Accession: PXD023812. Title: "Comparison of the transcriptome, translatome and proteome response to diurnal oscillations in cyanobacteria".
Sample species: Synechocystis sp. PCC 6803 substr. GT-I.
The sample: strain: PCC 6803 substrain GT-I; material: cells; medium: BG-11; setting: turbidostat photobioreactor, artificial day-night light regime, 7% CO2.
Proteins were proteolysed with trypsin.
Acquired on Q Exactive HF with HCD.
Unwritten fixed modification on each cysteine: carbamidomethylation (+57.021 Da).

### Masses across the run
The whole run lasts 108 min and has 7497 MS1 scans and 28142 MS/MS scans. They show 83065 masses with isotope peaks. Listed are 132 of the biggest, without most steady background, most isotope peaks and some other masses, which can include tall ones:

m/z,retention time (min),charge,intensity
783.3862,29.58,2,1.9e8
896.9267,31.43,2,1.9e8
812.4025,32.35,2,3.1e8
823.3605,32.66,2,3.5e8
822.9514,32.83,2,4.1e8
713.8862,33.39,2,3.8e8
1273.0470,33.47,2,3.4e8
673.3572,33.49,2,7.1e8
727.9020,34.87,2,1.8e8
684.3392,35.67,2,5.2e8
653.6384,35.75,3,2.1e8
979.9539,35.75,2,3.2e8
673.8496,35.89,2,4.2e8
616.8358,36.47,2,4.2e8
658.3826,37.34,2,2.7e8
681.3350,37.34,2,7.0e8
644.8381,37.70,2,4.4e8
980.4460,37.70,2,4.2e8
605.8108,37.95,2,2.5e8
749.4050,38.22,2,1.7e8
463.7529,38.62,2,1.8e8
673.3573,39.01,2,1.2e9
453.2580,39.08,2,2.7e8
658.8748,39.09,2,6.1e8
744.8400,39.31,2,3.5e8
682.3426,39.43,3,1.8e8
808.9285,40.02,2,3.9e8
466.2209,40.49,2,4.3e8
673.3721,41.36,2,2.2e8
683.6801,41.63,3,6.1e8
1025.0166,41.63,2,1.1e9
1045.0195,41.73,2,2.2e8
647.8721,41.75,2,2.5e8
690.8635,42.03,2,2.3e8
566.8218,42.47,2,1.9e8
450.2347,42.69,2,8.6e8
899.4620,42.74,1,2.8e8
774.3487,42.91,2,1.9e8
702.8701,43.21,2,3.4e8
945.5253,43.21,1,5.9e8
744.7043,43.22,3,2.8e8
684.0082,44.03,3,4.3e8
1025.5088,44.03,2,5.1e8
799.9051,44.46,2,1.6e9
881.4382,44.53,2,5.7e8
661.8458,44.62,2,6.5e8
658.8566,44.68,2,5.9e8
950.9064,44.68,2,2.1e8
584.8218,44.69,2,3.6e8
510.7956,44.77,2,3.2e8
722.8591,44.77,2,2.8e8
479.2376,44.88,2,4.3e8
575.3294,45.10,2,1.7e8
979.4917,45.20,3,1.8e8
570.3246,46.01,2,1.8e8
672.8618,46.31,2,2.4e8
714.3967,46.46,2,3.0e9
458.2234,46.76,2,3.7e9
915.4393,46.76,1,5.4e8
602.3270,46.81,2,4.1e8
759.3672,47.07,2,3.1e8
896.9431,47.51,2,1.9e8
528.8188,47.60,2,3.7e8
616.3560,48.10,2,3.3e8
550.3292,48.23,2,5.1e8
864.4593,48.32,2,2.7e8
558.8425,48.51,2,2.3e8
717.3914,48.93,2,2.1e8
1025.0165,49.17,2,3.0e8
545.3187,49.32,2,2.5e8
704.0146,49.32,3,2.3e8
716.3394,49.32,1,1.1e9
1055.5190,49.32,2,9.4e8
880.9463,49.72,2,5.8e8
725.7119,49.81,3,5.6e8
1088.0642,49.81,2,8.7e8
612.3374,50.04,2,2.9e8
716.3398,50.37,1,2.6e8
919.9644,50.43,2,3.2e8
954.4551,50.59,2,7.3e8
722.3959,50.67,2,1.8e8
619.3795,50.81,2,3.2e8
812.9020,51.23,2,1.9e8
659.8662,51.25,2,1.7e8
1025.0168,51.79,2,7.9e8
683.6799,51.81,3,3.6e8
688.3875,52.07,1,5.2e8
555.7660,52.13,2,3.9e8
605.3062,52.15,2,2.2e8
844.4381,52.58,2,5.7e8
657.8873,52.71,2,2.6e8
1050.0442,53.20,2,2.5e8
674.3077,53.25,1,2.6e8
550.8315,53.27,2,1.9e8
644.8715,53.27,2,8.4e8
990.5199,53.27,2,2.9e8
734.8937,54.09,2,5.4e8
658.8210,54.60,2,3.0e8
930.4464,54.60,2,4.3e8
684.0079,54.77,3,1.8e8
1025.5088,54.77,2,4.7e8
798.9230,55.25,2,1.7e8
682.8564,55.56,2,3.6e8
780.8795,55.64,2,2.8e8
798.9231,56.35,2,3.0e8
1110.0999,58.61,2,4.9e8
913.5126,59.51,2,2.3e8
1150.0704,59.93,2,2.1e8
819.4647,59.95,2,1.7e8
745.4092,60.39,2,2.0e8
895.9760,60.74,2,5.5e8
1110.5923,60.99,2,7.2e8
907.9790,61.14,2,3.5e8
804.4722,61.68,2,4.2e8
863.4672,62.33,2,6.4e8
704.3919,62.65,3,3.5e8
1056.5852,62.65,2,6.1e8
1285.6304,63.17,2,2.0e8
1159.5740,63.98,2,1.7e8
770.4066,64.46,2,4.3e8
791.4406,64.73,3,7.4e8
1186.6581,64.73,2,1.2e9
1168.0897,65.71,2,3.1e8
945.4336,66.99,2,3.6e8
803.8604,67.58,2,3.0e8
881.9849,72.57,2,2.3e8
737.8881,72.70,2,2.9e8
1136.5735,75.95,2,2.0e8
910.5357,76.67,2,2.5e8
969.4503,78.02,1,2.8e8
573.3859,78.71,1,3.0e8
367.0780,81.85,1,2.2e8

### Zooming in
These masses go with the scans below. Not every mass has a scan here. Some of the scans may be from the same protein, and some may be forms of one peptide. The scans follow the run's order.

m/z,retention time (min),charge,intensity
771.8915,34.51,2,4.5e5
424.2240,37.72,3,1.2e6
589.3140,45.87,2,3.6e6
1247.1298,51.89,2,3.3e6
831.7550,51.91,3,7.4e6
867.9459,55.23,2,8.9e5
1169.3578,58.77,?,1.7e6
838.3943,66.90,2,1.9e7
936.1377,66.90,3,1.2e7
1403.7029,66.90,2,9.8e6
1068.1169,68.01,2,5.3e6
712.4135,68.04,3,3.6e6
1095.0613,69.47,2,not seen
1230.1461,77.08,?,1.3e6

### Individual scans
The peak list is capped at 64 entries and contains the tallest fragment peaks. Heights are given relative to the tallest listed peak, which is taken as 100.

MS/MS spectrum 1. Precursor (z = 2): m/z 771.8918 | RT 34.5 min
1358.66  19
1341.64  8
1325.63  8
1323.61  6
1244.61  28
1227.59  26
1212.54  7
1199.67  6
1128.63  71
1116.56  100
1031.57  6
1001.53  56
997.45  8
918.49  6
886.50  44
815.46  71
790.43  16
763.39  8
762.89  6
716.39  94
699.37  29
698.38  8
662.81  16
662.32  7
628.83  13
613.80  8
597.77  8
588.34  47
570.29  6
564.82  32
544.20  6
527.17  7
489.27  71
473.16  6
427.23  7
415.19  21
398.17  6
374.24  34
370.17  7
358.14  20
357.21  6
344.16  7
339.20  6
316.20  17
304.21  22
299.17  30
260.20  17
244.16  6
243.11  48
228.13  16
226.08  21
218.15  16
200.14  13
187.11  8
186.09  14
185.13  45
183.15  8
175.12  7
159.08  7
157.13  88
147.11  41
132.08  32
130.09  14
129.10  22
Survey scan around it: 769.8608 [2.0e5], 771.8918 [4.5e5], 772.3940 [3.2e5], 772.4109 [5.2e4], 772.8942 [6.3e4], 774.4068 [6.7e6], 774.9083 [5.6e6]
Match: ALNQDDAVQVDNLK
Estimated probability: 0.99
Competing matches: none
Assignments: y1-H2O (129.10), y1-NH3 (130.09), y1 (147.11), a2 (157.13), b2 (185.13), internal-LN-CO (200.14), internal-LN (228.13), internal-NQ (243.11), y2 (260.20), b3 (299.17), y3-NH3 (357.21), internal-NQD (358.14), y3 (374.24), b4 (427.23), internal-NQDD (473.16), y4 (489.27), y5 (588.34), y11-H2O^2 (613.80), y6-H2O (698.38), y6-NH3 (699.37), y6 (716.39), parent-H2O^2 (762.89), parent-NH3^2 (763.39), y7 (815.46), y8 (886.50), y9 (1001.53), y10 (1116.56), y11-NH3 (1227.59), y11 (1244.61), y12-NH3 (1341.64), y12 (1358.66)
Probable second peptide in the scan: SAANAPIQGSSADIIK (2+), giving b2 (159.08), b4 (344.16), b5 (415.19), y8 (790.43), y9 (918.49), y10 (1031.57), y11 (1128.63), y12 (1199.67)

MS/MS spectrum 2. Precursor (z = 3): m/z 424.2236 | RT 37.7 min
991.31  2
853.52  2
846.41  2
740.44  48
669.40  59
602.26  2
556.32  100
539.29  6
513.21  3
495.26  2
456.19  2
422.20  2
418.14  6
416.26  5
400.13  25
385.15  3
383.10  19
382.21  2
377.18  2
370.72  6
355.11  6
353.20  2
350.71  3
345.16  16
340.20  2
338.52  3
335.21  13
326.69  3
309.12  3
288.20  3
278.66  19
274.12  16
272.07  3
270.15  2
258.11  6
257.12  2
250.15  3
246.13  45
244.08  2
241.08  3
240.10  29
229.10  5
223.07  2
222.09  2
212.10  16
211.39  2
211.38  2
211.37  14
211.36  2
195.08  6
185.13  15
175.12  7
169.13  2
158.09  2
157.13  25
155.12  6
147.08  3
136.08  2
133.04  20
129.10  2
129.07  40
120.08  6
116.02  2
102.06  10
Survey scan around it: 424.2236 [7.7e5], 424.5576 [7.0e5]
Match: EQCLALGT[Dehydrated]QLR
Estimated probability: 0.90
Competing matches: none
Assignments: a1 (102.06), C(cam) immonium (133.04), internal-LA-CO (157.13), y1-NH3 (158.09), y1 (175.12), internal-LA (185.13), internal-T[Dehydrated]Q (212.10), b2-H2O (240.10), b2-NH3 (241.08), internal-CL-CO (246.13), y4^2 (250.15), b2 (258.11), y5-NH3^2 (270.15), internal-CL (274.12), y5^2 (278.66), y2 (288.20), y6-NH3^2 (326.69), y6^2 (335.21), y9^3 (338.52), internal-CLA (345.16), y7^2 (370.72), internal-LGT[Dehydrated]Q (382.21), b3-H2O (400.13), y3 (416.26), b3 (418.14), b4-H2O (513.21), y5-NH3 (539.29), y5 (556.32), b5 (602.26), y6 (669.40), y7 (740.44), y8 (853.52)

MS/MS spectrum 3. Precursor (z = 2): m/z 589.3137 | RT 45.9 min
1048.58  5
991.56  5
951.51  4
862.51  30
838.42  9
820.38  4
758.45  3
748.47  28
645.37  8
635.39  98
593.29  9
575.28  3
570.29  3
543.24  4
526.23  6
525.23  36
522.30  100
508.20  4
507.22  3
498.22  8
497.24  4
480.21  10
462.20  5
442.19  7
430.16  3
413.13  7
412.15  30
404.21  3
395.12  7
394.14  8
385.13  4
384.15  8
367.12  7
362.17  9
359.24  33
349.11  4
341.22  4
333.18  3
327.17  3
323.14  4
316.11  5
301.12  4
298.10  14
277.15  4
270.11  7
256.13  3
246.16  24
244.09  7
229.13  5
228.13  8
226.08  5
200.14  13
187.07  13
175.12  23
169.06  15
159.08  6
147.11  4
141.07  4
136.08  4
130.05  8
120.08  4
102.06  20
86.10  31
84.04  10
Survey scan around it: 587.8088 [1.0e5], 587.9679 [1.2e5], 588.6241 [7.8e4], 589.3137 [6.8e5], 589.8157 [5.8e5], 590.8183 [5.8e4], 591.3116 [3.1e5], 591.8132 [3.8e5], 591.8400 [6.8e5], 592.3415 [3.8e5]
Match: EGENLLYLAR
Estimated probability: 0.99
Competing matches: none
Assignments: E-H2O immonium (84.04), L/I immonium (86.10), a1 (102.06), Y immonium (136.08), a2 (159.08), b2-H2O (169.06), y1 (175.12), b2 (187.07), internal-NL-CO (200.14), internal-EN-H2O (226.08), internal-NL (228.13), y2-NH3 (229.13), internal-EN (244.09), y2 (246.16), internal-LY (277.15), b3-H2O (298.10), internal-GEN (301.12), b3 (316.11), internal-NLL (341.22), y3 (359.24), b4-H2O (412.15), b4-NH3 (413.13), b4 (430.16), y4 (522.30), b5-H2O (525.23), b5 (543.24), y5 (635.39), y6 (748.47), y7 (862.51), y8 (991.56), y9 (1048.58)

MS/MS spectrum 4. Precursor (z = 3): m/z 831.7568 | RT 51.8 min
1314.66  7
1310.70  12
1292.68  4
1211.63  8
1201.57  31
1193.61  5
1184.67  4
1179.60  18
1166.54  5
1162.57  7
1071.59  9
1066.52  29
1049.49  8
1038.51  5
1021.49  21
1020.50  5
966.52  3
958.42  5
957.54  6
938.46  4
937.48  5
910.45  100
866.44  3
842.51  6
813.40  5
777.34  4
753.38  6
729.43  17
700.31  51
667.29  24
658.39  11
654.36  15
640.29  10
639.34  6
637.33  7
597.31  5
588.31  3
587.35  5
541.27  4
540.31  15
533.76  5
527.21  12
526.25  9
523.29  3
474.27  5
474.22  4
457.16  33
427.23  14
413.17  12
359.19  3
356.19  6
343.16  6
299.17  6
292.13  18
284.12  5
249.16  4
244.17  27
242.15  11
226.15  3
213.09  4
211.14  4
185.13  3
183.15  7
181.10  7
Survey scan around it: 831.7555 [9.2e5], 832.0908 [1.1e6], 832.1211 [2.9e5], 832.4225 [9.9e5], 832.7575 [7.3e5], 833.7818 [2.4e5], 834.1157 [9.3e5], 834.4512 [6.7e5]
Match: IQNAINPDAELIYQPLPEDDPK
Estimated probability: 0.99
Competing matches: none
Assignments: internal-PL-CO (183.15), internal-PL (211.14), internal-PD (213.09), y2-H2O (226.15), b2 (242.15), y2 (244.17), internal-PDA (284.12), internal-YQ (292.13), internal-NAI (299.17), b3 (356.19), y3 (359.19), internal-PDAE (413.17), b4 (427.23), internal-PEDD (457.16), y4 (474.22), b5-NH3 (523.29), internal-PDAEL (526.25), b5 (540.31), b6-NH3 (637.33), internal-PDAELI (639.34), b6 (654.36), internal-PLPEDD (667.29), y6 (700.31), y7 (813.40), b8 (866.44), y8 (910.45), b9 (937.48), y9-H2O (1020.50), y9-NH3 (1021.49), y9 (1038.51), b10-NH3 (1049.49), b10 (1066.52), b11-NH3 (1162.57), b11 (1179.60), y10 (1201.57), b12 (1292.68), y11 (1314.66)
Probable second peptide in the scan: ALIITHSETSTGVLNDLAAINAAAK (3+), giving b2 (185.13), y5 (474.27), y6 (587.35), y7 (658.39), y8 (729.43), y9 (842.51), y10 (957.54), b9 (966.52), y11 (1071.59), y12 (1184.67), b12 (1211.63), b13 (1310.70)

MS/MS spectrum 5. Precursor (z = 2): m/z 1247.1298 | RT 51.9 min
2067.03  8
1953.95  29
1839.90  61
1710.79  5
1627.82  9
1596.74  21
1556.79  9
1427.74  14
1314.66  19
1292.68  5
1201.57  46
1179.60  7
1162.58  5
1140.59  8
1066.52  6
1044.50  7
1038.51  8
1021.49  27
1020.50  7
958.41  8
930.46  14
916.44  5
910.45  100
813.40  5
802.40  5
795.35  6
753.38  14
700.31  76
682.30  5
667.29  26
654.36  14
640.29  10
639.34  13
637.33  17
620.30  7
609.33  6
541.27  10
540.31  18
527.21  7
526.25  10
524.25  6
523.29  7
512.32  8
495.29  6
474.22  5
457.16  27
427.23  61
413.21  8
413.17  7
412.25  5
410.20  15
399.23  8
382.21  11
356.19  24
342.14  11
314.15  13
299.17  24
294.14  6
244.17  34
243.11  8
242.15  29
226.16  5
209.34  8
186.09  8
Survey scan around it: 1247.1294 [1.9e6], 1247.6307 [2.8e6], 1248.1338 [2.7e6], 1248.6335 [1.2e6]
The same neutral mass as scan 4, at another charge and at about the same time. Recurring here: scan 4's y2, y4, y6, y7, y8, y9, y10 and y11.
Match: IQNAINPDAELIYQPLPEDDPK
Estimated probability: 0.99
Competing matches: none
Assignments: internal-NA (186.09), y2-H2O (226.16), b2 (242.15), internal-QN (243.11), y2 (244.17), internal-NAI (299.17), internal-QNA (314.15), b3 (356.19), a4 (399.23), b4-NH3 (410.20), internal-PDAE (413.17), internal-NAIN (413.21), b4 (427.23), internal-PEDD (457.16), y4 (474.22), a5 (512.32), b5-NH3 (523.29), internal-PDAEL (526.25), b5 (540.31), b6-NH3 (637.33), internal-PDAELI (639.34), b6 (654.36), internal-PLPEDD (667.29), y6-H2O (682.30), y6 (700.31), y7 (813.40), y8 (910.45), y9-H2O (1020.50), y9-NH3 (1021.49), y9 (1038.51), b10 (1066.52), b11-NH3 (1162.58), b11 (1179.60), y10 (1201.57), b12 (1292.68), y11 (1314.66), y12 (1427.74), y13 (1556.79), y14 (1627.82), y16 (1839.90), y17 (1953.95), y18 (2067.03)

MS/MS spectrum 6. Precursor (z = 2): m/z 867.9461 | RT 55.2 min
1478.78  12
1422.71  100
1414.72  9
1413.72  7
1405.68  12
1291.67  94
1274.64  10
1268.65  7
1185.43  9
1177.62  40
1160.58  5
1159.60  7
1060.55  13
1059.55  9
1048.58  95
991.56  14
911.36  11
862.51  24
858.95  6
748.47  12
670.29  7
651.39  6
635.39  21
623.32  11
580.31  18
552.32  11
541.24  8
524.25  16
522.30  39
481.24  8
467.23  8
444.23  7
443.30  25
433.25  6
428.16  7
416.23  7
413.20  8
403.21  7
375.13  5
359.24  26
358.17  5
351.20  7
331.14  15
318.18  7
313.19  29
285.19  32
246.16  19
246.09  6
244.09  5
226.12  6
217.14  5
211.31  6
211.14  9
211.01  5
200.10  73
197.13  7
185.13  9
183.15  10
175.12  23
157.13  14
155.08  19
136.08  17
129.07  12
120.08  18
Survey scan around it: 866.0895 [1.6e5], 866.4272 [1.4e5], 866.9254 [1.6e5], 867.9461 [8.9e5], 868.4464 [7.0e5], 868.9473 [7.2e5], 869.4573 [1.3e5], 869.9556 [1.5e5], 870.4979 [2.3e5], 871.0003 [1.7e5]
Compared with scan 3, this peptide measures about 557.26 Da heavier. Shared peaks include scan 3's y2, y3, y4, y5, y6, y7, y8 and y9.
Match: GAAIMNEGENLLYLAR
Estimated probability: 0.99
Competing matches: none
Assignments: b2 (129.07), Y immonium (136.08), internal-AI-CO (157.13), y1 (175.12), internal-AI (185.13), b3 (200.10), internal-NE (244.09), internal-MN (246.09), y2 (246.16), a4 (285.19), b4 (313.19), y3 (359.24), internal-MNE (375.13), a5 (416.23), b5 (444.23), y4 (522.30), b6-NH3 (541.24), y10-H2O^2 (580.31), y5 (635.39), b7-NH3 (670.29), y6 (748.47), parent-H2O^2 (858.95), y7 (862.51), y8 (991.56), y9 (1048.58), y10-NH3 (1160.58), y10 (1177.62), y11-NH3 (1274.64), y11 (1291.67), y12-NH3 (1405.68), y12 (1422.71)

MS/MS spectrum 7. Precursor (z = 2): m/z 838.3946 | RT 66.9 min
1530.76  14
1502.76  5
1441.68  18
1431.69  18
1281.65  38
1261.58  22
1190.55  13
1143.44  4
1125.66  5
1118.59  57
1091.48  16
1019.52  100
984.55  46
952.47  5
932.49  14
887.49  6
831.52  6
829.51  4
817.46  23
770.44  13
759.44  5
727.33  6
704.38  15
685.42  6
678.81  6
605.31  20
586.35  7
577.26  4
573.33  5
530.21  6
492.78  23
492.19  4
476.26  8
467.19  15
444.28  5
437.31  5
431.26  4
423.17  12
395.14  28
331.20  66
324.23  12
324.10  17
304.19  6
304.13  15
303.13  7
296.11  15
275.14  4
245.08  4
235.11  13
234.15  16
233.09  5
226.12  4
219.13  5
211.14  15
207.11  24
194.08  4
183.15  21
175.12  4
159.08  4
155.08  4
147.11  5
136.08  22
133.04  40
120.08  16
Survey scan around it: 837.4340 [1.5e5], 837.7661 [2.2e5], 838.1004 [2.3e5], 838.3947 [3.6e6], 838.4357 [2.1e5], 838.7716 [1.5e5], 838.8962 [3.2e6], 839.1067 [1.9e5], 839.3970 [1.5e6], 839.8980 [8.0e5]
Match: SFCYVSDLVEGLMR
Estimated probability: 0.99
Competing matches: none
Assignments: F immonium (120.08), C(cam) immonium (133.04), Y immonium (136.08), y1 (175.12), a2 (207.11), b2 (235.11), internal-CY-CO (296.11), internal-CY (324.10), b3 (395.14), internal-CYV (423.17), y4 (476.26), y5 (605.31), y6 (704.38), y7 (817.46), y8 (932.49), y9 (1019.52), y10 (1118.59), y11 (1281.65), y12 (1441.68)
Probable second peptide in the scan: GEYGGLVYLPISAENDFVAAIPSK (3+), giving y1 (147.11), y2 (234.15), y3 (331.20), y4 (444.28), b6 (577.26), y6 (586.35), y7 (685.42)

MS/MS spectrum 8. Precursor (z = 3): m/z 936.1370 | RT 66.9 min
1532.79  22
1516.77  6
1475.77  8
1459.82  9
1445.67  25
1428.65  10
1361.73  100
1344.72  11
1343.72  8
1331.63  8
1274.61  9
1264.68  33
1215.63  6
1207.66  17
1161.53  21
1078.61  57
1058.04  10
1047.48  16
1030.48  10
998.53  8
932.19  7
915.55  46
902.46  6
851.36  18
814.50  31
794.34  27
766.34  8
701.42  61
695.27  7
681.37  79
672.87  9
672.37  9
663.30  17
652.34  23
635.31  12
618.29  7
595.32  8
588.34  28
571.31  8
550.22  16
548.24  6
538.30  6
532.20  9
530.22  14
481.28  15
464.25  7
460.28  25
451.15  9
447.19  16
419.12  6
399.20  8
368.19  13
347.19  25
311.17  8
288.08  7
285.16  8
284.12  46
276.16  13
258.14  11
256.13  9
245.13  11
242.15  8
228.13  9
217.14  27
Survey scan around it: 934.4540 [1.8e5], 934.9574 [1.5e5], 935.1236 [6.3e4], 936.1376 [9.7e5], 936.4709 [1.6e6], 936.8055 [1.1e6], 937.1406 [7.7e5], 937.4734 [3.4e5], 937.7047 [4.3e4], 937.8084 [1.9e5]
Match: LMN[Deamidated]GDYVGPVNLGNPGEYTILQLAEK
Estimated probability: 0.95
Competing matches: none
Assignments: a2 (217.14), internal-NL (228.13), internal-LQ (242.15), b2 (245.13), y2-H2O (258.14), y2 (276.16), internal-PGE (284.12), internal-NLG (285.16), internal-N[Deamidated]GD (288.08), internal-PVN (311.17), y3 (347.19), internal-GPVN (368.19), internal-NLGN (399.20), internal-MN[Deamidated]GD (419.12), internal-PGEY (447.19), internal-N[Deamidated]GDY (451.15), y4 (460.28), internal-PVNLG (481.28), b5 (532.20), internal-PGEYT (548.24), y5-NH3 (571.31), y5 (588.34), internal-PVNLGN (595.32), y12-H2O^2 (672.37), y12-H2O^2 13C (672.87), y12^2 (681.37), b6 (695.27), y6 (701.42), a7 (766.34), b7 (794.34), y7 (814.50), b8 (851.36), y8 (915.55), y19-NH3^2 (998.53), b10 (1047.48), y9 (1078.61), b11 (1161.53), y10 (1207.66), y11 (1264.68), b12 (1274.61), b13 (1331.63), y12-H2O (1343.72), y12-H2O 13C (1344.72), y12 (1361.73), b14-NH3 (1428.65), b14 (1445.67), y13 (1475.77), y14 (1532.79)

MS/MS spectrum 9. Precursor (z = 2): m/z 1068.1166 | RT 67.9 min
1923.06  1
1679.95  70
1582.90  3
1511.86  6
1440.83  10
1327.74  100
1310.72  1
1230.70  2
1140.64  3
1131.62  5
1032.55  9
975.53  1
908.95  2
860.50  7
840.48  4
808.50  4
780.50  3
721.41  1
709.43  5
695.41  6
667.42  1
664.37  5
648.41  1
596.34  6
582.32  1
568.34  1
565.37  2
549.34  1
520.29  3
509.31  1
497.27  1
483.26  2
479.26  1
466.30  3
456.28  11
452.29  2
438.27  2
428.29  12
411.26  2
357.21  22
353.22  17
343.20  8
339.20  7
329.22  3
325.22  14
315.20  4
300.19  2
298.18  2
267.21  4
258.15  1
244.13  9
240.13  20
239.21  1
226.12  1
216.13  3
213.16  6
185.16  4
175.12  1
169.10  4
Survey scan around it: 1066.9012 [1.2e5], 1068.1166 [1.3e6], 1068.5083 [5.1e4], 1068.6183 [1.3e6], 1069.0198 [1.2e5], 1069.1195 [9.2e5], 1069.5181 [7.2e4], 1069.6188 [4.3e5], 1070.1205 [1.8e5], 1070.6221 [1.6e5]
Match: IVSGVPAAIPVVGDQLVTLMR
Estimated probability: 0.99
Competing matches: none
Assignments: internal-PA (169.10), y1 (175.12), a2 (185.16), b2 (213.16), internal-VSG-H2O (226.12), internal-PAA (240.13), internal-VSG (244.13), b3 (300.19), a4 (329.22), b4-H2O (339.20), internal-VSGV (343.20), internal-PAAI (353.22), b4 (357.21), a5 (428.29), b5-H2O (438.27), b5 (456.28), y4 (520.29), internal-PAAIPV (549.34), y12^2 (664.37), a8 (667.42), b8 (695.41), a9 (780.50), b9 (808.50), y16^2 (840.48), y7 (860.50), y8 (975.53), y9 (1032.55), y10 (1131.62), y11 (1230.70), y12-NH3 (1310.72), y12 (1327.74), y13 (1440.83), y14 (1511.86), y15 (1582.90), y16 (1679.95), y19 (1923.06)

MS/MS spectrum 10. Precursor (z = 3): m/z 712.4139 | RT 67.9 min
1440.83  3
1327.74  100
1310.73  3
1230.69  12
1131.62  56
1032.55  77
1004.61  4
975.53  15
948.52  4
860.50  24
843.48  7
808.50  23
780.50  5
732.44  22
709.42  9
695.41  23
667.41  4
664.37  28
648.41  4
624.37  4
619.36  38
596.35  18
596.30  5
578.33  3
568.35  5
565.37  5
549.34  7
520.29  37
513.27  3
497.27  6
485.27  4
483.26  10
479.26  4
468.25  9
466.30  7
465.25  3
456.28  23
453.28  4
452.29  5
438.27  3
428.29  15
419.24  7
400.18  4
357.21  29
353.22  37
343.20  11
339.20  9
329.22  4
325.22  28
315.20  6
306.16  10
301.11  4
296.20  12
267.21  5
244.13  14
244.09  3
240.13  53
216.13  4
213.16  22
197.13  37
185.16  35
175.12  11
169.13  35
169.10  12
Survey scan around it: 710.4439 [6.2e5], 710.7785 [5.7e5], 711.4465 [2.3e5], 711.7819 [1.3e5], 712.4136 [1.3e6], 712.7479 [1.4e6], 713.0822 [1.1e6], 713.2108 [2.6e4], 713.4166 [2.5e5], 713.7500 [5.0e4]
Same neutral mass as scan 9, at another charge and at about the same time. Recurring here: scan 9's y7, y8, y9, y10, y11, y12, y12^2 and y13.
Match: IVSGVPAAIPVVGDQLVTLMR
Estimated probability: 0.99
Competing matches: none
Assignments: internal-PA (169.10), internal-VP-CO (169.13), y1 (175.12), a2 (185.16), internal-VP (197.13), b2 (213.16), internal-PAA (240.13), internal-DQ (244.09), internal-VSG (244.13), internal-PVV (296.20), internal-GDQ (301.11), y2 (306.16), a4 (329.22), b4-H2O (339.20), internal-VSGV (343.20), internal-PAAI (353.22), b4 (357.21), internal-VGDQ (400.18), y3 (419.24), a5 (428.29), b5-H2O (438.27), b5 (456.28), internal-PVVGD (468.25), y8-H2O^2 (479.26), y4 (520.29), internal-PAAIPV (549.34), internal-PVVGDQ (596.30), y5 (619.36), b7 (624.37), y12^2 (664.37), a8 (667.41), b8 (695.41), y6 (732.44), a9 (780.50), b9 (808.50), y7-NH3 (843.48), y7 (860.50), y8 (975.53), b11 (1004.61), y9 (1032.55), y10 (1131.62), y11 (1230.69), y12 (1327.74), y13 (1440.83)

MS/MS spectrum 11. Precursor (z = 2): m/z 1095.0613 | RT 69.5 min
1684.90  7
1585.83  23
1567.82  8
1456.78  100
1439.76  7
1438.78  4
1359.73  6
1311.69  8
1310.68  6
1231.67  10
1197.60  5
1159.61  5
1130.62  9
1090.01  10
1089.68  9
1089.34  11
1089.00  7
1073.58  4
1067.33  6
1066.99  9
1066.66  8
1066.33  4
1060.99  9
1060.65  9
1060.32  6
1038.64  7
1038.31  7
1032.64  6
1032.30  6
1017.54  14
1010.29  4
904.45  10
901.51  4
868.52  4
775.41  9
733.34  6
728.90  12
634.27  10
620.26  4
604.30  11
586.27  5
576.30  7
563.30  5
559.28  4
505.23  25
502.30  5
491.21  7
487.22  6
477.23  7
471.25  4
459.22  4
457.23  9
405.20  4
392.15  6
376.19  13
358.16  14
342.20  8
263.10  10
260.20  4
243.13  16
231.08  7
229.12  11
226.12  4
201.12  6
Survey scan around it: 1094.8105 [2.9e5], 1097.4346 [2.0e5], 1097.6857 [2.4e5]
Match: FDLEVEPGATILECLNQIK
Estimated probability: 0.99
Competing matches: none
Assignments: internal-DL-CO (201.12), internal-PGA (226.12), internal-DL (229.12), internal-LE (243.13), y2 (260.20), b2 (263.10), internal-LEV (342.20), internal-DLE (358.16), b3 (376.19), internal-DLEV (457.23), internal-LEVE (471.25), a4 (477.23), b4-H2O (487.22), y4 (502.30), b4 (505.23), a5 (576.30), b5 (604.30), y13^2 (728.90), b6 (733.34), y6 (775.41), y7 (904.45), y8 (1017.54), y9 (1130.62), y10 (1231.67), y12 (1359.73), y13-H2O (1438.78), y13-NH3 (1439.76), y13 (1456.78), y14-H2O (1567.82), y14 (1585.83), y15 (1684.90)

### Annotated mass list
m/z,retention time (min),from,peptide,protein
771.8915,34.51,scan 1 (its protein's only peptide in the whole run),ALNQDDAVQVDNLK,Circadian input-output histidine kinase CikA (Q6ZES0) (rests on one peptide)
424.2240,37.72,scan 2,EQCLALGT[Dehydrated]QLR,psaD
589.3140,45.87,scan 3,EGENLLYLAR,psaD
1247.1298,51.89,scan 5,IQNAINPDAELIYQPLPEDDPK,rfbB
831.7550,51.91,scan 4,IQNAINPDAELIYQPLPEDDPK,rfbB
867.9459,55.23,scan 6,GAAIMNEGENLLYLAR,psaD
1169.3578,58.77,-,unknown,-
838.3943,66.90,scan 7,SFCYVSDLVEGLMR,rfbB
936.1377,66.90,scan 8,LMN[Deamidated]GDYVGPVNLGNPGEYTILQLAEK,rfbB
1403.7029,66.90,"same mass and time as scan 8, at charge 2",LMN[Deamidated]GDYVGPVNLGNPGEYTILQLAEK,rfbB
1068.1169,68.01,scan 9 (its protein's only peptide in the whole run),IVSGVPAAIPVVGDQLVTLMR,petB (rests on one peptide)
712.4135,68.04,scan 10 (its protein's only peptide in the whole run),IVSGVPAAIPVVGDQLVTLMR,petB (rests on one peptide)
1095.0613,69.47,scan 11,FDLEVEPGATILECLNQIK,sdhB
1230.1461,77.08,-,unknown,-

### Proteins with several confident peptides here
- Scans 2, 3 and 6: 3 peptides of Photosystem I reaction center subunit II (psaD, P19569). These scans cover residues 46-61 and 63-73 of its 141 residues.
- Scans 4, 5, 7 and 8: 3 peptides of UDP-glucuronate decarboxylase (rfbB, P74036). These scans cover residues 229-290 of its 328 residues.